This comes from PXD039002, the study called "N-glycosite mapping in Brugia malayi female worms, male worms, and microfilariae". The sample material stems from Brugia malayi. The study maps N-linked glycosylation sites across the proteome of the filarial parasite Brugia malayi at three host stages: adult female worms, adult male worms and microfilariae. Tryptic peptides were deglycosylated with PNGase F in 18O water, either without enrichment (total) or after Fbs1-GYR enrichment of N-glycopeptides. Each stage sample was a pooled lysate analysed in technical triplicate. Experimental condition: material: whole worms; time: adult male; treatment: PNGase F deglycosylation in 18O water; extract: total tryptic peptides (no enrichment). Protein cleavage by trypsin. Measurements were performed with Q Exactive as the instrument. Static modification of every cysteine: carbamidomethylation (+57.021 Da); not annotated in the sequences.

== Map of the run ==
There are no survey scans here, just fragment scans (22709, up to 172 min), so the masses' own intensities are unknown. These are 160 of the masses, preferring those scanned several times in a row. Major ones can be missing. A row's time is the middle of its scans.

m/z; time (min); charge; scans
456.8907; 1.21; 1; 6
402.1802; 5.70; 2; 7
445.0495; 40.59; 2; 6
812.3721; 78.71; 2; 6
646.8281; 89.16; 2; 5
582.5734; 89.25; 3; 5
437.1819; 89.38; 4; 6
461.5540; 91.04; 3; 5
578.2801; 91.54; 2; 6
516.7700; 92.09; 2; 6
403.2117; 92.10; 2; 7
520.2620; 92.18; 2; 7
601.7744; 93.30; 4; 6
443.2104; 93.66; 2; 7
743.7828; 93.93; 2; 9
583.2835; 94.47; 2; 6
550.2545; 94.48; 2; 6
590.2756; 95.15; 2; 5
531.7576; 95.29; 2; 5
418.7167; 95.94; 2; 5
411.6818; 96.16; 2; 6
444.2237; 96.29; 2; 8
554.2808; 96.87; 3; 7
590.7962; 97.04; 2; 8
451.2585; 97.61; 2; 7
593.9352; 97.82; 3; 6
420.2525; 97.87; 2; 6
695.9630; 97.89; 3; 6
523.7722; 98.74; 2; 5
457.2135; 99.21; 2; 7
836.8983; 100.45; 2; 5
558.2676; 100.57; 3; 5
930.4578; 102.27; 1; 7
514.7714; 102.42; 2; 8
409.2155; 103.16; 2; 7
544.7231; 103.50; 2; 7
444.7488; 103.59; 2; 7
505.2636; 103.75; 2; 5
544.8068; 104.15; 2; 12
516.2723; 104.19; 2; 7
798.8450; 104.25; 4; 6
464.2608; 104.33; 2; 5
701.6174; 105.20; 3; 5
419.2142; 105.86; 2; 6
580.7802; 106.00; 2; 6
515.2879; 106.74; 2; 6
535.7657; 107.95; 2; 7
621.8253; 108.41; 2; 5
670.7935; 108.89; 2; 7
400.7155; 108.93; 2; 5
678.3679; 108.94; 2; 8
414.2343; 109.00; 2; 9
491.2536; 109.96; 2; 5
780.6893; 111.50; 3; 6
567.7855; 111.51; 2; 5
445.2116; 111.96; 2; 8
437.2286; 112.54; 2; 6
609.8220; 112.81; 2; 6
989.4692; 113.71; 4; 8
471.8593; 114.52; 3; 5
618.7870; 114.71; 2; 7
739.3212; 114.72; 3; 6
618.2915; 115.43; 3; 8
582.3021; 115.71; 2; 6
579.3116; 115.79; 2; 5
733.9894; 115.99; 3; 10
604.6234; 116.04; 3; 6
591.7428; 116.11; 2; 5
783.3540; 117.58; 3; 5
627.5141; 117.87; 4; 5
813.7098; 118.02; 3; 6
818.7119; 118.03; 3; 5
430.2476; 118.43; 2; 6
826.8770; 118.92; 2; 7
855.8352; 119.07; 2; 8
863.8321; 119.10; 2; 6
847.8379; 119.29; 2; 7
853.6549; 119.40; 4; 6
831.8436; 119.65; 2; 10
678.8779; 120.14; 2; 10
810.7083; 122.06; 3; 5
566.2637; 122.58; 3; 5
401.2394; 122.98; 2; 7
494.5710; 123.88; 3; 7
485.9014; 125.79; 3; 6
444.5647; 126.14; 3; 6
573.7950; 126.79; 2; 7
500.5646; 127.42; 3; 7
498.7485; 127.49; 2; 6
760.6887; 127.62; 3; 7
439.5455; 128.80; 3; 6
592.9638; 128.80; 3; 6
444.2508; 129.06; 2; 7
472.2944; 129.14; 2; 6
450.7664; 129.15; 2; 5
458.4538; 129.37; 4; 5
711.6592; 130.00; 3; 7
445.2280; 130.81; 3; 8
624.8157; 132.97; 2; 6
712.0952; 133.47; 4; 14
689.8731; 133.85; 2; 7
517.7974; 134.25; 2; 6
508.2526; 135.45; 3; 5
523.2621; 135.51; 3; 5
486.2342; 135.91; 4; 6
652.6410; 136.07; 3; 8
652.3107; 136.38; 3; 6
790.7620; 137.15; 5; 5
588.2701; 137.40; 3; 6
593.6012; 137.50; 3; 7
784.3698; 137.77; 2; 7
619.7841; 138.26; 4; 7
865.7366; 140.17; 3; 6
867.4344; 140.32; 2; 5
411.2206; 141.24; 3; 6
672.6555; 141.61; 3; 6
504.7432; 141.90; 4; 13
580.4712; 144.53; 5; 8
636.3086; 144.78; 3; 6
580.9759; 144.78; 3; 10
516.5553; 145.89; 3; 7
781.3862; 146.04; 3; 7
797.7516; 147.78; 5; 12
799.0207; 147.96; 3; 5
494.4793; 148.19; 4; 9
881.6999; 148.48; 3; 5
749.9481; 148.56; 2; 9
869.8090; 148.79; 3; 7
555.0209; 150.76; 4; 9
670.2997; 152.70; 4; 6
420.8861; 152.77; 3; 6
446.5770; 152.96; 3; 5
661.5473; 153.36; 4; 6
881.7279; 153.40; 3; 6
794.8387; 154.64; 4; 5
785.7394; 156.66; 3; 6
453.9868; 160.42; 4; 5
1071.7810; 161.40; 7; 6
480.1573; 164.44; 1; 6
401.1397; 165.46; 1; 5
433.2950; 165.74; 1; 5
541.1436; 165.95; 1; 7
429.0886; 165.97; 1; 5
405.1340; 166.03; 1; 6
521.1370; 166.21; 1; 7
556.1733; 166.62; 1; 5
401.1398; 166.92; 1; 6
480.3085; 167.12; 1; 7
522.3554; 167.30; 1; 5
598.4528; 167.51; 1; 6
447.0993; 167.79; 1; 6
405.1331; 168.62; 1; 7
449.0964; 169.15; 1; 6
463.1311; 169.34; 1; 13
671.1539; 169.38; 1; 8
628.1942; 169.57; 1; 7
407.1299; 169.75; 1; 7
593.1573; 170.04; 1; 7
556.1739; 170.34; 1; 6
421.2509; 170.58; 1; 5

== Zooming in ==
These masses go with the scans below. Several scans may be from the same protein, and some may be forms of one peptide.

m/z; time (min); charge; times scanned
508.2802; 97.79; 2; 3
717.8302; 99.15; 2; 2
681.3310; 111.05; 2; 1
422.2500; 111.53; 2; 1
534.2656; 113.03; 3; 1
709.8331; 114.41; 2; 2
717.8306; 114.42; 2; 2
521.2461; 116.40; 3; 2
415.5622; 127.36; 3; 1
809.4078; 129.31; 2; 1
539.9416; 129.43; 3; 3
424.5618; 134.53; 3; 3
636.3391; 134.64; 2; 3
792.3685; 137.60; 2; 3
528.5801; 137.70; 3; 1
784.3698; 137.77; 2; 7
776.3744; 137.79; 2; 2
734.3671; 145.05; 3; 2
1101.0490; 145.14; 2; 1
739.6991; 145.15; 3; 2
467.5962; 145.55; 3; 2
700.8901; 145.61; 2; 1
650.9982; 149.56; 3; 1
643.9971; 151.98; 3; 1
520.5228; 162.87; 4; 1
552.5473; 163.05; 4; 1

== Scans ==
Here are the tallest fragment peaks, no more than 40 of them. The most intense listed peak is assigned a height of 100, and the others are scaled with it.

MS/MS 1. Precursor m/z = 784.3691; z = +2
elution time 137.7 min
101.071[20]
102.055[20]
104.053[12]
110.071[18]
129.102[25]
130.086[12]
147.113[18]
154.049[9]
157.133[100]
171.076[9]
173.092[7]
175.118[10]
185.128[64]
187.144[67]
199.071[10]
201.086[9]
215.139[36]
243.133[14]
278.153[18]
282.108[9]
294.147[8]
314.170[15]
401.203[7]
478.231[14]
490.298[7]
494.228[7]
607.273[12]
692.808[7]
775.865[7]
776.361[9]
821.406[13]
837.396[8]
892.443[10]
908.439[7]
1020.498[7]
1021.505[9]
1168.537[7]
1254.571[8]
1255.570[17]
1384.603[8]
Candidates, best first:
- ALESM[+15.9949]QATLEAEMK (confidence 99%)
Identified fragments: 157.133 (a2); 187.144 (internal-TL-CO); 185.128 (b2); 215.139 (internal-TL); 129.102 (y1-H2O); 102.055 (imm(E)); 101.071 (imm(Q)); 147.113 (y1); 278.153 (y2); 314.170 (b3); 243.133 (internal-LE); 478.231 (y4); 821.406 (y7); 104.053 (imm(M)); 130.086 (y1-NH3); 607.273 (y5); 892.443 (y8); 1021.505 (y9 iso1); 201.086 (internal-EA); 1254.571 (y11); 1020.498 (y9); 173.092 (internal-AT); 401.203 (b4)

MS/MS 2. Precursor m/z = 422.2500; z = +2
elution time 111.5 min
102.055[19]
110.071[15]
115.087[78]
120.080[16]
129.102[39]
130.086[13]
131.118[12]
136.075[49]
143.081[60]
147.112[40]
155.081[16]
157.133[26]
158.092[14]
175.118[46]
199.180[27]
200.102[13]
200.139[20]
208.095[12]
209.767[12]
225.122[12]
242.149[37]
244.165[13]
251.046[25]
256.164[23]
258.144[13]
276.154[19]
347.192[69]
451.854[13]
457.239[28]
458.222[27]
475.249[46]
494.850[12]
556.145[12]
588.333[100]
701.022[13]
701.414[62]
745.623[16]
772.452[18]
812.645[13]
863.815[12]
Candidates, best first:
- AAILQAEK (confidence 99%)
Identified fragments: 588.333 (y5); 115.087 (a2); 347.192 (y3); 701.414 (y6); 143.081 (b2); 475.249 (y4); 147.112 (y1); 129.102 (y1-H2O); 242.149 (internal-LQ); 457.239 (y4-H2O); 458.222 (y4-NH3); 256.164 (b3); 102.055 (imm(E)); 276.154 (y2); 772.452 (y7); 130.086 (y1-NH3); 200.102 (internal-QA); 258.144 (y2-H2O)

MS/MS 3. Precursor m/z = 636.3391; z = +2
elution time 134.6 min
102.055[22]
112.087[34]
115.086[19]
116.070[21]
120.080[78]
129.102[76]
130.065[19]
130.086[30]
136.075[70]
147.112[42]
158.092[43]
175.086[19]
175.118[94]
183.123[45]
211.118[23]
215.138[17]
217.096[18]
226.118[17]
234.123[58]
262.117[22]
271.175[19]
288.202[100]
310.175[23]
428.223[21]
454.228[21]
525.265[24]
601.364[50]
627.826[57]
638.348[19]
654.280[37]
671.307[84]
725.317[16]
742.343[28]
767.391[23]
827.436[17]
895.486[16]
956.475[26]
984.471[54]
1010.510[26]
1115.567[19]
Candidates, best first:
- RAAEQDAIELR (confidence 99%)
Identified fragments: 288.202 (y2); 175.118 (y1); 671.307 (b6); 627.826 (parent-NH3++); 984.471 (b9); 601.364 (y5); 158.092 (y1-NH3); 654.280 (b6-NH3); 112.087 (imm(R-NH3)); 742.343 (b7); 956.475 (a9); 211.118 (b2-NH3); 102.055 (imm(E)); 428.223 (b4); 271.175 (y2-NH3); 1115.567 (y10); 725.317 (b7-NH3)
Likely also present: NFDKELAGSYK, charge 2, m/z 636.32; its peaks: 147.112 (y1); 262.117 (b2); 310.175 (y2); 454.228 (y4); 525.265 (y5); 638.348 (y6); 767.391 (y7); 895.486 (y8); 1010.510 (y9)

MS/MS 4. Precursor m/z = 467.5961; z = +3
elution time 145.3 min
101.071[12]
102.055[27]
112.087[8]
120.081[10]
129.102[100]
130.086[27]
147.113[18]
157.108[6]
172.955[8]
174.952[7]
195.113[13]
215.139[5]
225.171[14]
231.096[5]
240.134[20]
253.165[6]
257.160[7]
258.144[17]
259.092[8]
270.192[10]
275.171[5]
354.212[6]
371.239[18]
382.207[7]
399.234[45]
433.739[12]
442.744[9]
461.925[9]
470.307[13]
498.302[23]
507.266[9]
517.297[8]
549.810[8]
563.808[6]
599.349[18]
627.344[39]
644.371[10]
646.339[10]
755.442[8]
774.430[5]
Candidates, best first:
- RLEVEKEELQK (confidence 99%)
Identified fragments: 129.102 (y1-H2O); 399.234 (b3); 627.344 (b5); 102.055 (imm(E)); 130.086 (y1-NH3); 498.302 (b4); 599.349 (a5); 147.113 (y1); 371.239 (a3); 258.144 (y2-NH3); 470.307 (a4); 433.739 (b7-H2O++); 101.071 (imm(Q)); 646.339 (y5); 270.192 (b2); 507.266 (b8++); 442.744 (b7++); 461.925 (parent-NH3+++); 755.442 (b6); 112.087 (imm(R-NH3)); 517.297 (y4); 259.092 (internal-EE); 382.207 (b3-NH3); 257.160 (y2-H2O); 563.808 (b9++); 253.165 (b2-NH3); 774.430 (y6); 231.096 (internal-EE-CO); 275.171 (y2)

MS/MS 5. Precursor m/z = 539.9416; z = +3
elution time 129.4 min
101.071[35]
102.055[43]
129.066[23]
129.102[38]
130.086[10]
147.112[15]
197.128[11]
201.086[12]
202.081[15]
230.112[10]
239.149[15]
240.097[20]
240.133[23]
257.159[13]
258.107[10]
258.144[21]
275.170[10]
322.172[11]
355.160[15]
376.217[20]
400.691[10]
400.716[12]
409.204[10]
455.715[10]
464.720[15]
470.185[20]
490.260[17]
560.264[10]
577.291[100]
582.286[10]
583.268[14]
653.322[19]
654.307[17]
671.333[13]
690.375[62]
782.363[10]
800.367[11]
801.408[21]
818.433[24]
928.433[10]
Candidates, best first:
- QKDDLAEQLSNTQK (confidence 99%)
Identified fragments: 577.291 (y5); 690.375 (y6); 102.055 (imm(E)); 129.102 (y1-H2O); 101.071 (a1); 818.433 (y7); 240.133 (b2-NH3); 258.144 (y2-NH3); 801.408 (y7-NH3); 470.185 (b4-NH3); 240.097 (internal-EQ-H2O); 376.217 (y3); 653.322 (b6-H2O); 490.260 (y4); 654.307 (b6-NH3); 239.149 (b2-H2O); 147.112 (y1); 464.720 (b8++); 355.160 (b3-NH3); 202.081 (internal-SN); 583.268 (b5-NH3); 257.159 (b2); 671.333 (b6); 400.716 (y7-H2O++); 201.086 (internal-AE); 800.367 (b7); 928.433 (b8); 258.107 (internal-EQ); 230.112 (internal-TQ); 275.170 (y2); 455.715 (b8-H2O++); 782.363 (b7-H2O); 130.086 (y1-NH3); 582.286 (b5-H2O); 560.264 (y5-NH3); 400.691 (b7++)

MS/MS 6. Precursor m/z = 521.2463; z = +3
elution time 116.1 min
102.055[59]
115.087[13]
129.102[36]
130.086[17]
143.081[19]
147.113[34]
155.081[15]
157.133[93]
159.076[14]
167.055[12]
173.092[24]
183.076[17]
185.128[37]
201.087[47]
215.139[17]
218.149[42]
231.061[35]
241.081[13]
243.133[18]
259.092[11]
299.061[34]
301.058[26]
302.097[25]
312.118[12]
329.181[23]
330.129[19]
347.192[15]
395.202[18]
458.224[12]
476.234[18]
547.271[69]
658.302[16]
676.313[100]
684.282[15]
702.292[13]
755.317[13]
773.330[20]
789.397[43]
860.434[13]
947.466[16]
Candidates, best first:
- ALDDAESALEAEEAK (confidence 99%)
Identified fragments: 676.313 (y6); 157.133 (a2); 547.271 (y5); 102.055 (imm(E)); 201.087 (internal-AE); 789.397 (y7); 218.149 (y2); 185.128 (b2); 129.102 (y1-H2O); 231.061 (internal-DD); 147.113 (y1); 302.097 (internal-DDA); 173.092 (internal-AE-CO); 329.181 (y3-H2O); 773.330 (b8); 330.129 (internal-EAE); 243.133 (internal-LE); 395.202 (y7++); 476.234 (y4); 130.086 (y1-NH3); 215.139 (internal-LE-CO); 183.076 (internal-AE-H2O); 947.466 (y9); 658.302 (y6-H2O); 347.192 (y3); 684.282 (b7-H2O); 159.076 (internal-SA); 241.081 (internal-EE-H2O); 755.317 (b8-H2O); 860.434 (y8); 702.292 (b7); 458.224 (y4-H2O); 312.118 (internal-EAE-H2O); 259.092 (internal-EE)

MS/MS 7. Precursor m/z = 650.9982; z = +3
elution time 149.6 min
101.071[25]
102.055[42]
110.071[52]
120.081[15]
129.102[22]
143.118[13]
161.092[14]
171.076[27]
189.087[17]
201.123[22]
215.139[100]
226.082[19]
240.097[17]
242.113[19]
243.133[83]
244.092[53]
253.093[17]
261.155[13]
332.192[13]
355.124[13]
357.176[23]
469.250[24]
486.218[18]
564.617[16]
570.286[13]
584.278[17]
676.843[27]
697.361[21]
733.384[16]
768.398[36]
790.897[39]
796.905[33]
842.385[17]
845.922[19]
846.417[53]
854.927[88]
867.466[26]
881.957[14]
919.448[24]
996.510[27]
Candidates, best first:
- LEQDINELEVALDHANK (confidence 99%)
Identified fragments: 215.139 (a2); 854.927 (y15++); 243.133 (b2); 244.092 (internal-QD); 846.417 (y15-NH3++); 110.071 (imm(H)); 102.055 (imm(E)); 790.897 (y14++); 768.398 (y7); 676.843 (y12++); 996.510 (y9); 867.466 (y8); 101.071 (imm(Q)); 919.448 (y16++); 469.250 (y4); 357.176 (internal-QDI); 129.102 (y1-H2O); 697.361 (y6); 845.922 (b15++); 486.218 (b4); 584.278 (y5); 842.385 (b7); 253.093 (internal-DH); 733.384 (y13++); 570.286 (y15+++); 261.155 (y2); 332.192 (y3)

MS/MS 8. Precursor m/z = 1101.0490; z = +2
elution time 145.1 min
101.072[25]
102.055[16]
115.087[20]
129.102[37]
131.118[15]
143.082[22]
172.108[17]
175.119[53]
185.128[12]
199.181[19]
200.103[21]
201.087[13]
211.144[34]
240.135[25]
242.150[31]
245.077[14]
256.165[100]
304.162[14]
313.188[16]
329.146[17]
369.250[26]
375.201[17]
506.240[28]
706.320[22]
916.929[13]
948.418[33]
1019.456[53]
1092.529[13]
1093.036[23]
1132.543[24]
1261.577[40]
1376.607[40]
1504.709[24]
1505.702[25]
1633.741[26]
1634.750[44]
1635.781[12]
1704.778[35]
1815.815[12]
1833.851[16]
Against scan 2, the neutral mass is about 1357.60 Da heavier. Recurring here: that scan's b2 and b3. Shifted by that mass: that scan's y1 to 1504.709 (y13 here), y2 to 1633.741 (y14 here), y3 to 1704.778 (y15 here).
Candidates, best first:
- AAILQAEKDELANQAEMAER (confidence 99%)
Identified fragments: 256.165 (b3); 1019.456 (y9); 175.119 (y1); 1634.750 (y14 iso1); 1261.577 (y11); 1376.607 (y12); 1704.778 (y15); 948.418 (y8); 242.150 (internal-LQ); 506.240 (y4); 369.250 (b4); 1633.741 (y14); 101.072 (imm(Q)); 1505.702 (y13 iso1); 1132.543 (y10); 1504.709 (y13); 1093.036 (parent-NH3++ iso1); 706.320 (y6); 143.082 (b2); 200.103 (internal-QA); 115.087 (a2); 329.146 (internal-QAE); 375.201 (y3); 172.108 (internal-QA-CO); 313.188 (internal-LQA); 102.055 (imm(E)); 245.077 (internal-DE); 304.162 (y2); 1092.529 (parent-NH3++); 201.087 (internal-AE); 916.929 (y16++); 1815.815 (y16-NH3); 185.128 (internal-AI)

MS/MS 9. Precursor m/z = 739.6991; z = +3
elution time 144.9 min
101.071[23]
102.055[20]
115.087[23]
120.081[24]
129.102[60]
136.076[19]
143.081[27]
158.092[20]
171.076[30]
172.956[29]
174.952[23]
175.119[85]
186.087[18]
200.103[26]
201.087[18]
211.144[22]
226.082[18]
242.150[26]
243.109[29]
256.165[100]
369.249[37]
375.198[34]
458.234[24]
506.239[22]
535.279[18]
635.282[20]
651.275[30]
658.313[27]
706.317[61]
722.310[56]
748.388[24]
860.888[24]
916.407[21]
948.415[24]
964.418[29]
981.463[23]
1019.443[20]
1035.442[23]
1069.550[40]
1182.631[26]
Relative to scan 8, this peptide measures about 15.99 Da heavier. The peaks in common include scan 8's b2, b3, b4, y1 and y3. Shifted by that mass: scan 8's y6 to 722.310, y8 to 964.418, y9 to 1035.442.
Candidates, best first:
- AAILQAEKDELANQAEM[+15.9949]AER (confidence 99%)
Identified fragments: 256.165 (b3); 175.119 (y1); 722.310 (y6); 1069.550 (b10); 369.249 (b4); 375.198 (y3); 651.275 (y5); 964.418 (y8); 243.109 (internal-NQ); 658.313 (y6-CH4SO); 143.081 (b2); 242.150 (internal-LQ); 200.103 (internal-QA); 1182.631 (b11); 860.888 (y15++); 458.234 (y4-CH4SO); 748.388 (b14++); 1035.442 (y9); 101.071 (imm(Q)); 115.087 (a2); 981.463 (y17++); 916.407 (y16-NH3++); 158.092 (y1-NH3); 102.055 (imm(E)); 201.087 (internal-AE); 535.279 (b10++); 186.087 (internal-AN)

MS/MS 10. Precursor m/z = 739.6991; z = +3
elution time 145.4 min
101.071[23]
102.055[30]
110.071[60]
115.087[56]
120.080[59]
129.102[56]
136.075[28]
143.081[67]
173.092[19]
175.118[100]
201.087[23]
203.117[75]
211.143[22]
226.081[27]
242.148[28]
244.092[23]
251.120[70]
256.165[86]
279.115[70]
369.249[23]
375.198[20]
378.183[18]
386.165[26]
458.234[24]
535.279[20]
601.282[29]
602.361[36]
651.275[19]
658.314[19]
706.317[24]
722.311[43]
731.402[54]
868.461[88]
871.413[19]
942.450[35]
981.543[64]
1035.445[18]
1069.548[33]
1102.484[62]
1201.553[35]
The same precursor as scan 9. Recurring here: scan 9's b4, b10, b10++, y1, y3, y5, y6 and y9.
Candidates, best first:
- AAILQAEKDELANQAEM[+15.9949]AER (confidence 90%)
Identified fragments: 175.118 (y1); 256.165 (b3); 143.081 (b2); 115.087 (a2); 722.311 (y6); 1069.548 (b10); 102.055 (imm(E)); 458.234 (y4-CH4SO); 369.249 (b4); 101.071 (imm(Q)); 375.198 (y3); 535.279 (b10++); 658.314 (y6-CH4SO); 651.275 (y5); 1035.445 (y9)

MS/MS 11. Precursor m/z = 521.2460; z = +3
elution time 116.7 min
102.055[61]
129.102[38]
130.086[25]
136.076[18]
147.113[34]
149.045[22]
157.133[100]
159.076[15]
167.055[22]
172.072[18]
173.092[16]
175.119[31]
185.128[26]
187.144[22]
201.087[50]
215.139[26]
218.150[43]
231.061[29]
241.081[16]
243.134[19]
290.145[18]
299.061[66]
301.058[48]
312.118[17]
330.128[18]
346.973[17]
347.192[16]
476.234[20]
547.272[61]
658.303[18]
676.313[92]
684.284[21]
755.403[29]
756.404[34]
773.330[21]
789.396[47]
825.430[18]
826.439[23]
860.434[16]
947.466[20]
The same precursor as scan 6. The peaks in common include scan 6's y2, y3, y4, y5, y6, y7, y8 and y9.
Candidates, best first:
- ALDDAESALEAEEAK (confidence 99%)
Identified fragments: 157.133 (a2); 676.313 (y6); 102.055 (imm(E)); 547.272 (y5); 201.087 (internal-AE); 789.396 (y7); 218.150 (y2); 129.102 (y1-H2O); 147.113 (y1); 231.061 (internal-DD); 215.139 (internal-LE-CO); 185.128 (b2); 130.086 (y1-NH3); 684.284 (b7-H2O); 773.330 (b8); 947.466 (y9); 476.234 (y4); 243.134 (internal-LE); 658.303 (y6-H2O); 330.128 (internal-EAE); 312.118 (internal-EAE-H2O); 347.192 (y3); 173.092 (internal-AE-CO); 860.434 (y8); 159.076 (internal-SA)

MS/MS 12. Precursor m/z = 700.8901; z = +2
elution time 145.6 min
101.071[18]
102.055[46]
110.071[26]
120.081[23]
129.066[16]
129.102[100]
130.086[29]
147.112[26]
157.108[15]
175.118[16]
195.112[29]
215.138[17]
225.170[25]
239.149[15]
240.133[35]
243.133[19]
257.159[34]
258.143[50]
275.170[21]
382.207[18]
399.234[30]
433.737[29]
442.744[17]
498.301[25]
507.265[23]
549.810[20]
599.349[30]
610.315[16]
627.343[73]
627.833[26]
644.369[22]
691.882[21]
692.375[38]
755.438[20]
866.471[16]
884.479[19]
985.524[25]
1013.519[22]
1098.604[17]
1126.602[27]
Same neutral mass as scan 4, at another charge and at about the same time. The peaks in common include scan 4's b3, b4, b5, b6, b7++, b8++, y1 and y2.
Candidates, best first:
- RLEVEKEELQK (confidence 99%)
Identified fragments: 129.102 (y1-H2O); 627.343 (b5); 258.143 (y2-NH3); 102.055 (imm(E)); 692.375 (parent-NH3++); 257.159 (y2-H2O); 599.349 (a5); 399.234 (b3); 130.086 (y1-NH3); 433.737 (b7-H2O++); 1126.602 (b9); 147.112 (y1); 627.833 (b10++); 985.524 (y8-NH3); 498.301 (b4); 507.265 (b8++); 1013.519 (b8); 275.170 (y2); 691.882 (parent-H2O++); 755.438 (b6); 243.133 (internal-LE); 884.479 (b7); 382.207 (b3-NH3); 101.071 (imm(Q)); 1098.604 (a9); 442.744 (b7++); 215.138 (internal-LE-CO); 866.471 (b7-H2O); 610.315 (b5-NH3)

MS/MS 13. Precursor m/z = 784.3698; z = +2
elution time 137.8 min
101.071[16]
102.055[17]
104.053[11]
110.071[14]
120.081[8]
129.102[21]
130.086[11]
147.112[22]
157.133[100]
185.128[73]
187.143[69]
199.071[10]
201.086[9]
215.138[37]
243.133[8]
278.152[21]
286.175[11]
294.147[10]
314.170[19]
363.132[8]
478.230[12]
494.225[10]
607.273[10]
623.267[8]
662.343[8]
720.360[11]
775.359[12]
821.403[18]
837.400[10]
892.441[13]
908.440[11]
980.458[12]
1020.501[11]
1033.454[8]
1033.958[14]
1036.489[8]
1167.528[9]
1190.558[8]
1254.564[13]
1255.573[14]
Same precursor as scan 1 and at about the same time. Recurring here: that scan's y1, y2, y4, y5, y7, y8, y9 and y11.
Candidates, best first:
- ALESM[+15.9949]QATLEAEMK (confidence 99%)
Identified fragments: 157.133 (a2); 185.128 (b2); 187.143 (internal-TL-CO); 215.138 (internal-TL); 147.112 (y1); 278.152 (y2); 129.102 (y1-H2O); 314.170 (b3); 821.403 (y7); 102.055 (imm(E)); 101.071 (imm(Q)); 1255.573 (y11 iso1); 1254.564 (y11); 892.441 (y8); 478.230 (y4); 775.359 (parent-H2O++); 130.086 (y1-NH3); 1020.501 (y9); 104.053 (imm(M)); 720.360 (y6); 286.175 (a3); 607.273 (y5); 201.086 (internal-EA); 1167.528 (y10); 363.132 (internal-SM[+15.9949]Q); 243.133 (internal-LE)

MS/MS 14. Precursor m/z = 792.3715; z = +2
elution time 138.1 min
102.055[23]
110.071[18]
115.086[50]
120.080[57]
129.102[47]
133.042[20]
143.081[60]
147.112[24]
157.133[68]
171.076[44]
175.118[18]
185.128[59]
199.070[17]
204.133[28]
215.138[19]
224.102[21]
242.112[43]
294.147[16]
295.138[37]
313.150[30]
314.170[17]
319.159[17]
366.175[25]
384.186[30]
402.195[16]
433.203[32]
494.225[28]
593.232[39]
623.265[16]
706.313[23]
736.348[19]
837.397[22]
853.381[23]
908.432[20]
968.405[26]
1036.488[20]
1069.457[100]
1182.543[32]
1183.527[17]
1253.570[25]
Relative to scan 13, the neutral mass is about 16.00 Da heavier. Shared peaks include scan 13's b2, b3 and y1. Moved by the same mass: that scan's y4 to 494.225, y5 to 623.265, y6 to 736.348, y7 to 837.397, y8 to 908.432.
Candidates, best first:
- ALESM[+15.9949]QATLEAEM[+15.9949]K (confidence 99%)
Identified fragments: 157.133 (a2); 185.128 (b2); 129.102 (y1-H2O); 494.225 (y4); 147.112 (y1); 102.055 (imm(E)); 837.397 (y7); 1036.488 (y9); 908.432 (y8); 736.348 (y6); 1183.527 (y10); 314.170 (b3); 294.147 (y2); 623.265 (y5)

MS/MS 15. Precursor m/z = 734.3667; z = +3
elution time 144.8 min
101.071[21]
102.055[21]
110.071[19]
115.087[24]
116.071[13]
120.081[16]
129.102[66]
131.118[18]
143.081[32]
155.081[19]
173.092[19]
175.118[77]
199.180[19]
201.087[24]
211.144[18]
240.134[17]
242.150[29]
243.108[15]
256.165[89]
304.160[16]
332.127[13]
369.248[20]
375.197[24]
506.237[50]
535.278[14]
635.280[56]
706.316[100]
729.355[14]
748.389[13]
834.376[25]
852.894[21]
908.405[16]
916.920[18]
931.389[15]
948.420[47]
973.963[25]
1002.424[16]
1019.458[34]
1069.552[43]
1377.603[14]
The same neutral mass as scan 8, in a different charge state and at about the same time. The peaks in common include scan 8's y1, y2, y3, y4, y6, y8, y9 and y16++.
Candidates, best first:
- AAILQAEKDELANQAEMAER (confidence 99%)
Identified fragments: 706.316 (y6); 256.165 (b3); 175.118 (y1); 635.280 (y5); 506.237 (y4); 948.420 (y8); 1069.552 (b10); 1019.458 (y9); 143.081 (b2); 242.150 (internal-LQ); 834.376 (y7); 115.087 (a2); 375.197 (y3); 201.087 (internal-AE); 852.894 (y15++); 102.055 (imm(E)); 101.071 (imm(Q)); 369.248 (b4); 173.092 (internal-AE-CO); 916.920 (y16++); 1002.424 (y9-NH3); 908.405 (y16-NH3++); 304.160 (y2); 243.108 (internal-NQ); 931.389 (y8-NH3); 535.278 (b10++); 748.389 (b14++); 332.127 (internal-AEM)

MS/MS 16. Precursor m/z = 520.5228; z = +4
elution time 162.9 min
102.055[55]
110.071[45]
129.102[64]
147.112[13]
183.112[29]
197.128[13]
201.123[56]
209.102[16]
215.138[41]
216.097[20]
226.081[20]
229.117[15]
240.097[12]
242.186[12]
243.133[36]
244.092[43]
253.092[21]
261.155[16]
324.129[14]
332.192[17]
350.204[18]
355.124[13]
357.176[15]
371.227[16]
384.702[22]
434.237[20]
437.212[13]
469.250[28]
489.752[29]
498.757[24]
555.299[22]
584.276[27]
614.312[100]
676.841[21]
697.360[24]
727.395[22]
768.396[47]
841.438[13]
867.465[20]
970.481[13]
Compared with scan 7, the neutral mass is about 128.09 Da heavier. Recurring here: that scan's y2, y3, y4, y5, y6, y7, y8 and y12++. Shifted by that mass: scan 7's b2 to 371.227 (b3 here), b4 to 614.312 (b5 here), b7 to 970.481 (b8 here).
Candidates, best first:
- KLEQDINELEVALDHANK (confidence 99%)
Identified fragments: 614.312 (b5); 129.102 (y1-H2O); 201.123 (internal-DI-CO); 102.055 (imm(E)); 768.396 (y7); 110.071 (imm(H)); 244.092 (internal-QD); 215.138 (internal-LE-CO); 243.133 (internal-LE); 489.752 (y9-H2O++); 469.250 (y4); 584.276 (y5); 498.757 (y9++); 697.360 (y6); 384.702 (y7++); 727.395 (b6); 555.299 (y10++); 676.841 (y12++); 253.092 (internal-DH); 434.237 (y8++); 867.465 (y8); 216.097 (internal-QD-CO); 332.192 (y3); 261.155 (y2); 209.102 (internal-HA); 371.227 (b3); 229.117 (internal-DI); 357.176 (internal-QDI); 324.129 (internal-DHA); 970.481 (b8); 437.212 (internal-ALDH); 147.112 (y1); 841.438 (b7); 242.186 (b2)

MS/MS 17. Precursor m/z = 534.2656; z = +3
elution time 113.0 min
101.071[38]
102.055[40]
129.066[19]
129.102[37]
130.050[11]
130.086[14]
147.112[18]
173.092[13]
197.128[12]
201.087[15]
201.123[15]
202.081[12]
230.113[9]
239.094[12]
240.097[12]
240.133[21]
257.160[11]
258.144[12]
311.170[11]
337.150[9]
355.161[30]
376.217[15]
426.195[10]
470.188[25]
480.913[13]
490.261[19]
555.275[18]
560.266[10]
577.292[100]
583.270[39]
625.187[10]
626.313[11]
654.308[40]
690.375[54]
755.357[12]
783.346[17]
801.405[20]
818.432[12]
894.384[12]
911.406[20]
Relative to scan 5, the neutral mass is about 17.03 Da lighter. Shared peaks include scan 5's y1, y3, y4, y5, y6 and y7. Moved by the same mass: scan 5's b2 to 240.133, b6 to 654.308, b7 to 783.346, b8 to 911.406.
Candidates, best first:
- [-17.0265]-QKDDLAEQLSNTQK (confidence 99%)
Identified fragments: 577.292 (y5); 690.375 (y6); 654.308 (b6); 102.055 (imm(E)); 583.270 (b5); 101.071 (imm(Q)); 129.102 (y1-H2O); 355.161 (b3); 470.188 (b4); 240.133 (b2); 801.405 (y7-NH3); 911.406 (b8); 490.261 (y4); 147.112 (y1); 555.275 (a5); 783.346 (b7); 201.087 (internal-AE); 201.123 (internal-LS); 376.217 (y3); 130.086 (y1-NH3); 173.092 (internal-AE-CO); 202.081 (internal-SN); 755.357 (a7); 258.144 (y2-NH3); 818.432 (y7); 894.384 (b8-NH3); 626.313 (a6); 257.160 (y2-H2O); 560.266 (y5-NH3); 337.150 (b3-H2O); 230.113 (internal-TQ)

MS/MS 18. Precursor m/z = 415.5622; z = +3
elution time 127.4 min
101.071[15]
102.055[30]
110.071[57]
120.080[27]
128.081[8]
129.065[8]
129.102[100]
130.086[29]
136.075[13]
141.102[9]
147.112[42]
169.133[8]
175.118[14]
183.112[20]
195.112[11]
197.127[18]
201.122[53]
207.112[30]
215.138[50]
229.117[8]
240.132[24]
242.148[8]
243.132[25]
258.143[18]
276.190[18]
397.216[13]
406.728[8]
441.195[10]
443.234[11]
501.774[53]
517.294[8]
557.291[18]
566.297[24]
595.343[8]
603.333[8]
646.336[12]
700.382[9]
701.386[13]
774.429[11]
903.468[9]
Against scan 4, this peptide measures about 156.10 Da lighter. The peaks in common include scan 4's y1, y4, y5 and y6. Shifted by that mass: scan 4's b3 to 243.132 (b2 here).
Candidates, best first:
- LEVEKEELQK (confidence 99%)
Identified fragments: 129.102 (y1-H2O); 501.774 (y8++); 215.138 (a2); 147.112 (y1); 102.055 (imm(E)); 130.086 (y1-NH3); 243.132 (b2); 566.297 (y9++); 258.143 (y2-NH3); 557.291 (y9-H2O++); 101.071 (imm(Q)); 646.336 (y5); 443.234 (y7-H2O++); 774.429 (y6); 903.468 (y7); 517.294 (y4)

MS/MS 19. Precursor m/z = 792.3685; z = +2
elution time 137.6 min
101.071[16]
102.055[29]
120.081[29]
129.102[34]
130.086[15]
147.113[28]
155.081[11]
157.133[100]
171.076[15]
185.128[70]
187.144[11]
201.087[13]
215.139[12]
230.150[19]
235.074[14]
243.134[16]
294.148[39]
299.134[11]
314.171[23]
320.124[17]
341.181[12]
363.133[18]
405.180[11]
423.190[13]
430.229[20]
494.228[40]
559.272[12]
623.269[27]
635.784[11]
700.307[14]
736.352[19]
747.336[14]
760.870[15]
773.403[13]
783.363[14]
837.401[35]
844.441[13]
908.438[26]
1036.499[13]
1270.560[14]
The same precursor as scan 14 and at about the same time. Recurring here: scan 14's y1, y2, y4, y5, y6, y7, y8 and y9.
Candidates, best first:
- ALESM[+15.9949]QATLEAEM[+15.9949]K (confidence 99%)
Identified fragments: 157.133 (a2); 185.128 (b2); 494.228 (y4); 294.148 (y2); 837.401 (y7); 129.102 (y1-H2O); 102.055 (imm(E)); 147.113 (y1); 623.269 (y5); 908.438 (y8); 314.171 (b3); 430.229 (y4-CH4SO); 230.150 (y2-CH4SO); 736.352 (y6); 363.133 (internal-SM[+15.9949]Q); 101.071 (imm(Q)); 243.134 (internal-LE); 130.086 (y1-NH3); 1270.560 (y11); 783.363 (parent-H2O++); 235.074 (internal-SM[+15.9949]); 747.336 (b7); 700.307 (y12++); 1036.499 (y9); 773.403 (y7-CH4SO); 844.441 (y8-CH4SO); 201.087 (internal-EA); 423.190 (y3); 215.139 (internal-TL); 559.272 (y5-CH4SO); 635.784 (y11++); 405.180 (y3-H2O); 187.144 (internal-TL-CO)

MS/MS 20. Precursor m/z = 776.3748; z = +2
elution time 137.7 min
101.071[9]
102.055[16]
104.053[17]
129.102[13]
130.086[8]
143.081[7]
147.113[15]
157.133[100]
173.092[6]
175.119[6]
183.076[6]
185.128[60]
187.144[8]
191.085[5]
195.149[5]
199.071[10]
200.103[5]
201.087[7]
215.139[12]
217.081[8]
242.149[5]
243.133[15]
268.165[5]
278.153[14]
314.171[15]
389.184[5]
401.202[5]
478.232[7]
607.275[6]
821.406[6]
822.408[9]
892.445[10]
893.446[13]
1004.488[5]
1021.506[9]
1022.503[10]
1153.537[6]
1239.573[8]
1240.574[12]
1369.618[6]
Compared with scan 1, the neutral mass is about 15.99 Da lighter. Recurring here: scan 1's b3, b4, y1, y2, y4, y5, y7 and y8.
Candidates, best first:
- ALESMQATLEAEMK (confidence 99%)
Identified fragments: 157.133 (a2); 185.128 (b2); 104.053 (imm(M)); 102.055 (imm(E)); 243.133 (internal-LE); 314.171 (b3); 147.113 (y1); 278.153 (y2); 129.102 (y1-H2O); 215.139 (internal-TL); 892.445 (y8); 199.071 (internal-ES-H2O); 101.071 (imm(Q)); 130.086 (y1-NH3); 217.081 (internal-ES); 187.144 (internal-TL-CO); 201.087 (internal-EA); 478.232 (y4); 183.076 (internal-EA-H2O); 821.406 (y7); 607.275 (y5); 173.092 (internal-AT); 200.103 (internal-QA); 389.184 (y3-H2O); 401.202 (b4)

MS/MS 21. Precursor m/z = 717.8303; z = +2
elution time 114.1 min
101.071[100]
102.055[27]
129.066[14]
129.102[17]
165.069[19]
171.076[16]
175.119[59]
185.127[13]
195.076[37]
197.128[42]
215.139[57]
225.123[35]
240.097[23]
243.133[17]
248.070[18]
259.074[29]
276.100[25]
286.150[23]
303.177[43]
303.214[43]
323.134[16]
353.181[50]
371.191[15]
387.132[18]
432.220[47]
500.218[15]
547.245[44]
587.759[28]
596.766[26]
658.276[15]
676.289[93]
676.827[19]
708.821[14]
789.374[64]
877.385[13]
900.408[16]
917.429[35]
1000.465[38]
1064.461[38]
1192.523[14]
Candidates, best first:
- ELQM[+15.9949]QIEDEQR (confidence 99%)
Identified fragments: 101.071 (imm(Q)); 676.289 (y5); 789.374 (y6); 175.119 (y1); 215.139 (a2); 353.181 (b3-H2O); 432.220 (y3); 547.245 (y4); 303.177 (y2); 1064.461 (y8); 1000.465 (y8-CH4SO); 917.429 (y7); 225.123 (b2-H2O); 587.759 (y9-H2O++); 102.055 (a1); 596.766 (y9++); 276.100 (internal-QM[+15.9949]); 286.150 (y2-NH3); 243.133 (b2); 900.408 (y7-NH3); 500.218 (b4-H2O); 658.276 (y5-H2O); 371.191 (b3); 708.821 (parent-H2O++); 1192.523 (y9)

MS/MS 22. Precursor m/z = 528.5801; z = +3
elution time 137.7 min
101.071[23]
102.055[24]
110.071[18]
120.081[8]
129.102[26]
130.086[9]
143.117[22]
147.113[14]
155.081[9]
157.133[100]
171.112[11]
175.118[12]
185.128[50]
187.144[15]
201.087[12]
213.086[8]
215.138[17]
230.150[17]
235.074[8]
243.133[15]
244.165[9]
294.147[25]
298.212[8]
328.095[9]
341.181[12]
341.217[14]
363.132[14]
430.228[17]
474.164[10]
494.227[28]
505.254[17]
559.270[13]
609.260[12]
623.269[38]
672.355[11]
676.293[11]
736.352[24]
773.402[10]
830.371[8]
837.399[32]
The same neutral mass as scan 19, at another charge and at about the same time. The peaks in common include that scan's b2, y1, y2, y4, y5, y6 and y7.
Candidates, best first:
- ALESM[+15.9949]QATLEAEM[+15.9949]K (confidence 99%)
Identified fragments: 157.133 (a2); 185.128 (b2); 623.269 (y5); 837.399 (y7); 494.227 (y4); 129.102 (y1-H2O); 294.147 (y2); 102.055 (imm(E)); 736.352 (y6); 101.071 (imm(Q)); 230.150 (y2-CH4SO); 430.228 (y4-CH4SO); 215.138 (internal-TL); 187.144 (internal-TL-CO); 243.133 (internal-LE); 147.113 (y1); 363.132 (internal-SM[+15.9949]Q); 559.270 (y5-CH4SO); 201.087 (internal-EA); 672.355 (y6-CH4SO); 676.293 (b6); 773.402 (y7-CH4SO); 130.086 (y1-NH3); 235.074 (internal-SM[+15.9949]); 830.371 (b8-H2O)

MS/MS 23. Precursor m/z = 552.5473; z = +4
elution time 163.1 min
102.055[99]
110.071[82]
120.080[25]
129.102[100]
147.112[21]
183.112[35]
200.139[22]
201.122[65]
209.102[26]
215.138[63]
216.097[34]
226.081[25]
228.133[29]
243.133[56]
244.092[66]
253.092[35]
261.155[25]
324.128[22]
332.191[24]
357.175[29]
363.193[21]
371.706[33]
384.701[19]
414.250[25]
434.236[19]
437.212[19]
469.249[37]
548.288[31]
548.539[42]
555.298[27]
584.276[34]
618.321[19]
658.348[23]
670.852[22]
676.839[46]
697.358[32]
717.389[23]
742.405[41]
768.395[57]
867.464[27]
Against scan 16, this peptide measures about 128.10 Da heavier. The peaks in common include that scan's y5, y6, y7, y7++, y8, y8++, y10++ and y12++. Moved by the same mass: scan 16's b5 to 742.405 (b6 here).
Candidates, best first:
- KKLEQDINELEVALDHANK (confidence 99%)
Identified fragments: 129.102 (b2++); 102.055 (imm(E)); 110.071 (imm(H)); 244.092 (internal-QD); 215.138 (internal-LE-CO); 768.395 (y7); 243.133 (internal-LE); 676.839 (y12++); 548.539 (parent-NH3++++ iso1); 742.405 (b6); 469.249 (y4); 253.092 (internal-DH); 216.097 (internal-QD-CO); 584.276 (y5); 371.706 (b6++); 697.358 (y6); 548.288 (parent-NH3++++); 228.133 (internal-IN); 357.175 (internal-QDI); 555.298 (y10++); 867.464 (y8); 209.102 (internal-HA); 261.155 (y2); 332.191 (y3); 200.139 (internal-IN-CO); 670.852 (b11++); 324.128 (internal-DHA); 147.112 (y1); 363.193 (b6-NH3++); 384.701 (y7++); 434.236 (y8++); 437.212 (internal-ALDH)

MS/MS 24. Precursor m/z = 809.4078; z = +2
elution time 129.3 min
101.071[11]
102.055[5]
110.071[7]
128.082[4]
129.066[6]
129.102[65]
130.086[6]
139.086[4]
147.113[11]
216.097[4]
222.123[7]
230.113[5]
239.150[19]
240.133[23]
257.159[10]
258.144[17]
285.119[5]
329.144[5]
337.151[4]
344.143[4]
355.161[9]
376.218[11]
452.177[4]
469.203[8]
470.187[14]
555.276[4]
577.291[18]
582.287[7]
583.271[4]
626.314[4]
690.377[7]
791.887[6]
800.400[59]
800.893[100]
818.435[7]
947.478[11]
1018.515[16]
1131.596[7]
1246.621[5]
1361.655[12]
The same neutral mass as scan 5, in a different charge state and at about the same time. Recurring here: scan 5's b2, y1, y3, y5, y6 and y7.
Candidates, best first:
- QKDDLAEQLSNTQK (confidence 99%)
Identified fragments: 800.893 (parent-NH3++); 129.102 (y1-H2O); 800.400 (parent-H2O++); 240.133 (b2-NH3); 239.150 (b2-H2O); 577.291 (y5); 258.144 (y2-NH3); 1018.515 (y9); 470.187 (b4-NH3); 1361.655 (y12); 947.478 (y8); 147.113 (y1); 101.071 (a1); 376.218 (y3); 257.159 (b2); 355.161 (b3-NH3); 469.203 (b4-H2O); 690.377 (y6); 818.435 (y7); 1131.596 (y10); 582.287 (b5-H2O); 130.086 (y1-NH3); 230.113 (internal-TQ); 102.055 (imm(E)); 329.144 (internal-AEQ); 1246.621 (y11); 583.271 (b5-NH3); 344.143 (internal-DDL); 216.097 (internal-NT)

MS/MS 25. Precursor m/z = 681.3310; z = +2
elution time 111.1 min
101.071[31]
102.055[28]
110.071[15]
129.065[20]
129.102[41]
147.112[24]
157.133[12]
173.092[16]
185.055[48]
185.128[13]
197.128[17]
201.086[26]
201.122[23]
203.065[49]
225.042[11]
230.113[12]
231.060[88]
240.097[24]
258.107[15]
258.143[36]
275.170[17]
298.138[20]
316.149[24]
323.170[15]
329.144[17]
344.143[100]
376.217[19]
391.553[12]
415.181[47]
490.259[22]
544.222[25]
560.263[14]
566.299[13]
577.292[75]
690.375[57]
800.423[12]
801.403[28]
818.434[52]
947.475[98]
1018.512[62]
Relative to scan 24, this peptide measures about 256.15 Da lighter. Recurring here: scan 24's y1, y3, y5, y6, y7, y8 and y9.
Candidates, best first:
- DDLAEQLSNTQK (confidence 99%)
Identified fragments: 344.143 (b3); 947.475 (y8); 231.060 (b2); 577.292 (y5); 1018.512 (y9); 690.375 (y6); 818.434 (y7); 203.065 (a2); 415.181 (b4); 129.102 (y1-H2O); 258.143 (y2-NH3); 101.071 (imm(Q)); 801.403 (y7-NH3); 102.055 (imm(E)); 201.086 (internal-AE); 544.222 (b5); 316.149 (a3); 240.097 (internal-EQ-H2O); 147.112 (y1); 201.122 (internal-LS); 490.259 (y4); 376.217 (y3); 275.170 (y2); 329.144 (internal-AEQ); 173.092 (internal-AE-CO); 258.107 (internal-EQ); 560.263 (y5-NH3); 566.299 (y10++); 185.128 (internal-LA); 230.113 (internal-TQ); 800.423 (y7-H2O); 157.133 (internal-LA-CO)

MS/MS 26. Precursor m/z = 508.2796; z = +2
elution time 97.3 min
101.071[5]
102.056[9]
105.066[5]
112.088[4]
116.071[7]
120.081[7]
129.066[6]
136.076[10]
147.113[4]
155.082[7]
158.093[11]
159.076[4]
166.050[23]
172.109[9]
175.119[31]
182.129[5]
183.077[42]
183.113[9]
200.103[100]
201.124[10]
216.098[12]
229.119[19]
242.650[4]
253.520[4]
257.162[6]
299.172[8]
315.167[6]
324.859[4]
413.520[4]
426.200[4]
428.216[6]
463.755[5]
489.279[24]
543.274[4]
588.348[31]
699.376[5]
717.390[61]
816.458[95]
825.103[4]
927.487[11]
Candidates, best first:
- AQVEVSQVR (confidence 99%)
Identified fragments: 200.103 (b2); 816.458 (y7); 717.390 (y6); 183.077 (b2-NH3); 588.348 (y5); 175.119 (y1); 489.279 (y4); 229.119 (internal-VE); 216.098 (internal-SQ); 158.093 (y1-NH3); 927.487 (y8-NH3); 201.124 (internal-VE-CO); 172.109 (a2); 102.056 (imm(E)); 299.172 (b3); 315.167 (internal-VSQ); 428.216 (b4); 257.162 (y2-NH3); 699.376 (y6-H2O); 101.071 (imm(Q)); 463.755 (y8-H2O++); 112.088 (imm(R-NH3))

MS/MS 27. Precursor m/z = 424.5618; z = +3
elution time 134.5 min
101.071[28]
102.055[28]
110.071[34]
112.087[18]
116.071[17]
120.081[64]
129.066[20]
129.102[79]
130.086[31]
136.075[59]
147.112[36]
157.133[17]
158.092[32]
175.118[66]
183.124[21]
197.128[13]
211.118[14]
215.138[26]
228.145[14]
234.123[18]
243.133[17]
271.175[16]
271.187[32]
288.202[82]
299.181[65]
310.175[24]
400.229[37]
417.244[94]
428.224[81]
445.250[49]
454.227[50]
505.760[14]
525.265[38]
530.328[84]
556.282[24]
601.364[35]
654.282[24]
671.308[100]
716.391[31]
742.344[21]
The same neutral mass as scan 3, in a different charge state and at about the same time. Shared peaks include that scan's b4, b6, b7, y1, y2 and y5.
Candidates, best first:
- RAAEQDAIELR (confidence 99%)
Identified fragments: 671.308 (b6); 417.244 (y3); 530.328 (y4); 288.202 (y2); 428.224 (b4); 175.118 (y1); 299.181 (b3); 400.229 (a4); 601.364 (y5); 158.092 (y1-NH3); 271.187 (a3); 716.391 (y6); 102.055 (imm(E)); 101.071 (imm(Q)); 215.138 (internal-IE-CO); 654.282 (b6-NH3); 556.282 (b5); 742.344 (b7); 112.087 (imm(R-NH3)); 243.133 (internal-IE); 271.175 (y2-NH3); 211.118 (b2-NH3); 228.145 (b2)

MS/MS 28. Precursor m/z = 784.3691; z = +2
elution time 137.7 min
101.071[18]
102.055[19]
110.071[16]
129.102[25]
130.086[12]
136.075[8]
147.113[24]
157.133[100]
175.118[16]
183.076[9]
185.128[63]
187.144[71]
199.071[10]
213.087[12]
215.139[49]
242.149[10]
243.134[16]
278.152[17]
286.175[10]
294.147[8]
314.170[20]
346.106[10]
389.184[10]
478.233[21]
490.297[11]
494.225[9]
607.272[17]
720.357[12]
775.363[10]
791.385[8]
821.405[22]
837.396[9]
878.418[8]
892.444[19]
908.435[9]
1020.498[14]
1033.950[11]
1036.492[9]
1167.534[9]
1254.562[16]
Same precursor as scan 1 and at about the same time. Recurring here: that scan's y1, y2, y4, y5, y7, y8, y9 and y11.
Candidates, best first:
- ALESM[+15.9949]QATLEAEMK (confidence 99%)
Identified fragments: 157.133 (a2); 187.144 (internal-TL-CO); 185.128 (b2); 215.139 (internal-TL); 129.102 (y1-H2O); 147.113 (y1); 821.405 (y7); 478.233 (y4); 314.170 (b3); 102.055 (imm(E)); 892.444 (y8); 101.071 (imm(Q)); 607.272 (y5); 278.152 (y2); 243.134 (internal-LE); 1254.562 (y11); 1020.498 (y9); 720.357 (y6); 130.086 (y1-NH3); 775.363 (parent-H2O++); 389.184 (y3-H2O); 286.175 (a3); 1167.534 (y10)

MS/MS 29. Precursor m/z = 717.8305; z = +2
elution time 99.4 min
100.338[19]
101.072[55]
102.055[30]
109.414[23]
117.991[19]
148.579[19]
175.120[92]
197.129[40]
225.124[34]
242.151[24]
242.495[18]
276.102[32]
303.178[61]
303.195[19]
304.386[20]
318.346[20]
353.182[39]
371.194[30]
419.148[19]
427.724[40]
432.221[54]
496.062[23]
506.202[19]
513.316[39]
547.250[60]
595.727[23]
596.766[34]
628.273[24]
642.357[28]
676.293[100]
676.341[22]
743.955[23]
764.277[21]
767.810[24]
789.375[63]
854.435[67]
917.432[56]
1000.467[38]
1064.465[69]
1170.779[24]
The same precursor as scan 21, but 15 min earlier. Recurring here: scan 21's y2, y3, y4, y5, y6, y7, y8 and y9++.
Candidates, best first:
- ELQM[+15.9949]QIEDEQR (confidence 99%)
Identified fragments: 676.293 (y5); 175.120 (y1); 1064.465 (y8); 789.375 (y6); 303.178 (y2); 547.250 (y4); 917.432 (y7); 101.072 (imm(Q)); 432.221 (y3); 353.182 (b3-H2O); 1000.467 (y8-CH4SO); 225.124 (b2-H2O); 596.766 (y9++); 276.102 (internal-QM[+15.9949]); 371.194 (b3); 102.055 (a1); 628.273 (b5-H2O); 242.151 (internal-LQ)

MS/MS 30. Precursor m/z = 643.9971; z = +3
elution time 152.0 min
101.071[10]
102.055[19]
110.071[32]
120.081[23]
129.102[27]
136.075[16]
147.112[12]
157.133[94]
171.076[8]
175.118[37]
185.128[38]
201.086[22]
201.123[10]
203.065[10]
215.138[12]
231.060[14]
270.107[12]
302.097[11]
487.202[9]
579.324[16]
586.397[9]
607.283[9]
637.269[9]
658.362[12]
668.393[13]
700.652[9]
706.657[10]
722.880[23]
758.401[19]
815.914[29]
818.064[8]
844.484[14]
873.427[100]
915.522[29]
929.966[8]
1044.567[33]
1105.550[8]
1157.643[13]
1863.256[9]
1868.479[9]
Against scan 6, this peptide measures about 368.25 Da heavier. Shared peaks include that scan's b2. Moved by the same mass: scan 6's y2 to 586.397 (y5 here), y4 to 844.484 (y7 here), y5 to 915.522 (y8 here), y6 to 1044.567 (y9 here), y7 to 1157.643 (y10 here).
Candidates, best first:
- ALDDAESALEAEEAKVLR (confidence 99%)
Identified fragments: 873.427 (y16++); 157.133 (a2); 185.128 (b2); 175.118 (y1); 1044.567 (y9); 915.522 (y8); 815.914 (y15++); 722.880 (y13++); 201.086 (internal-AE); 758.401 (y14++); 102.055 (imm(E)); 579.324 (y10++); 231.060 (internal-DD); 844.484 (y7); 1157.643 (y10); 658.362 (y12++); 302.097 (internal-DDA); 203.065 (internal-DD-CO); 586.397 (y5); 929.966 (y17++)

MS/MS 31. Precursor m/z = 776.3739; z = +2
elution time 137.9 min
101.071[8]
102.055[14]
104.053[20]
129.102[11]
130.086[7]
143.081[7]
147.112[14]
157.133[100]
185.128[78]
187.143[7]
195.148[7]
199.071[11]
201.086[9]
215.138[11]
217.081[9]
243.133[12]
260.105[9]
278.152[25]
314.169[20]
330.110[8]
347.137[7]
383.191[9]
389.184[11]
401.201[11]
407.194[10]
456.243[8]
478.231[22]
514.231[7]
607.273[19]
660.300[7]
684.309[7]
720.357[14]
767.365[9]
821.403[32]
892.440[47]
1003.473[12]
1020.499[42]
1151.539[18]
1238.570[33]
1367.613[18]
Same precursor as scan 20 and at about the same time. Shared peaks include that scan's b3, b4, y1, y2, y4, y5, y7 and y8.
Candidates, best first:
- ALESMQATLEAEMK (confidence 99%)
Identified fragments: 157.133 (a2); 185.128 (b2); 892.440 (y8); 1020.499 (y9); 1238.570 (y11); 821.403 (y7); 278.152 (y2); 478.231 (y4); 314.169 (b3); 104.053 (imm(M)); 607.273 (y5); 1151.539 (y10); 1367.613 (y12); 720.357 (y6); 102.055 (imm(E)); 147.112 (y1); 243.133 (internal-LE); 1003.473 (y9-NH3); 129.102 (y1-H2O); 199.071 (internal-ES-H2O); 401.201 (b4); 215.138 (internal-TL); 389.184 (y3-H2O); 407.194 (y3); 767.365 (parent-H2O++); 260.105 (internal-MQ); 217.081 (internal-ES); 383.191 (b4-H2O); 201.086 (internal-EA); 101.071 (imm(Q)); 514.231 (b5-H2O); 130.086 (y1-NH3); 684.309 (y12++); 187.143 (internal-TL-CO); 347.137 (internal-SMQ); 660.300 (b6)

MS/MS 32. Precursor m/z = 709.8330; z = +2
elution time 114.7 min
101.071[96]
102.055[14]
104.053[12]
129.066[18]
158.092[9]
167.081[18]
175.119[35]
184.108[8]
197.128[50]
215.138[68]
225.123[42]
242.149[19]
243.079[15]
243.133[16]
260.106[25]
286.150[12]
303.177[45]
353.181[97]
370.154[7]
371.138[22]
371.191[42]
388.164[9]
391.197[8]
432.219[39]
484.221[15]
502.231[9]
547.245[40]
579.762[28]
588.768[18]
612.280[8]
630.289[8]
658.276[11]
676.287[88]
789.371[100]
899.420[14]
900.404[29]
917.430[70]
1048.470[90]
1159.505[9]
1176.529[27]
Compared with scan 21, the neutral mass is about 15.99 Da lighter. Recurring here: scan 21's b3, y1, y2, y3, y4, y5, y6 and y7. Shifted by that mass, divided by the ion's charge: that scan's y8 to 1048.470, y9 to 1176.529, y9++ to 588.768.
Candidates, best first:
- ELQMQIEDEQR (confidence 99%)
Identified fragments: 789.371 (y6); 353.181 (b3-H2O); 101.071 (imm(Q)); 1048.470 (y8); 676.287 (y5); 917.430 (y7); 215.138 (a2); 303.177 (y2); 225.123 (b2-H2O); 371.191 (b3); 547.245 (y4); 432.219 (y3); 175.119 (y1); 900.404 (y7-NH3); 579.762 (y9-H2O++); 1176.529 (y9); 260.106 (internal-QM); 242.149 (internal-LQ); 588.768 (y9++); 243.133 (b2); 484.221 (b4-H2O); 102.055 (a1); 899.420 (y7-H2O); 286.150 (y2-NH3); 104.053 (imm(M)); 658.276 (y5-H2O); 1159.505 (y9-NH3); 388.164 (internal-QMQ); 158.092 (y1-NH3); 502.231 (b4); 612.280 (b5-H2O); 630.289 (b5)

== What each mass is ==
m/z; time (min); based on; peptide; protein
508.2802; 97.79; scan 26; AQVEVSQVR; Bma-myo-3
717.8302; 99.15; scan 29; ELQM[+15.9949]QIEDEQR; Bma-myo-3
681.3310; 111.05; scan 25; DDLAEQLSNTQK; Bma-myo-3
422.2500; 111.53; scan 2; AAILQAEK; Bma-myo-3
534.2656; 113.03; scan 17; [-17.0265]-QKDDLAEQLSNTQK; Bma-myo-3
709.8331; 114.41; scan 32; ELQMQIEDEQR; Bma-myo-3
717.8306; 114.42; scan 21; ELQM[+15.9949]QIEDEQR; Bma-myo-3
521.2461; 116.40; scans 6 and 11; ALDDAESALEAEEAK; Bma-myo-3
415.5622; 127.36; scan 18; LEVEKEELQK; Bma-myo-3
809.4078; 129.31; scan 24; QKDDLAEQLSNTQK; Bma-myo-3
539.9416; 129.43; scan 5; QKDDLAEQLSNTQK; Bma-myo-3
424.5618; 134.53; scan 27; RAAEQDAIELR; Bma-myo-3
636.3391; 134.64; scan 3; RAAEQDAIELR; Bma-myo-3
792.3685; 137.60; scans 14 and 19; ALESM[+15.9949]QATLEAEM[+15.9949]K; Bma-myo-3
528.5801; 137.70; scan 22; ALESM[+15.9949]QATLEAEM[+15.9949]K; Bma-myo-3
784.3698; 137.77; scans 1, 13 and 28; ALESM[+15.9949]QATLEAEMK; Bma-myo-3
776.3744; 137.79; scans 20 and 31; ALESMQATLEAEMK; Bma-myo-3
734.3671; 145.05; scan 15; AAILQAEKDELANQAEMAER; Bma-myo-3
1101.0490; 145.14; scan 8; AAILQAEKDELANQAEMAER; Bma-myo-3
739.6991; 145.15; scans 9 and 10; AAILQAEKDELANQAEM[+15.9949]AER; Bma-myo-3
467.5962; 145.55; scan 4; RLEVEKEELQK; Bma-myo-3
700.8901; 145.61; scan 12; RLEVEKEELQK; Bma-myo-3
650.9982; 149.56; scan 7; LEQDINELEVALDHANK; Bma-myo-3
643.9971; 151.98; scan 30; ALDDAESALEAEEAKVLR; Bma-myo-3
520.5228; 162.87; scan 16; KLEQDINELEVALDHANK; Bma-myo-3
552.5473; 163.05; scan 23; KKLEQDINELEVALDHANK; Bma-myo-3

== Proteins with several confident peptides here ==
- Scans 1, 2, 3, 4, 5, 6, 7, 8, 9, 10, 11, 12, 13, 14, 15, 16, 17, 18, 19, 20, 21, 22, 23, 24, 25, 26, 27, 28, 29, 30, 31 and 32: 15 peptides of BMA-MYO-3 (Bma-myo-3, A0A1P6BIP7). These scans cover residues 1546-1583, 1607-1620, 1630-1648, 1666-1690, 1692-1711 and 1714-1724 of its 1965 residues.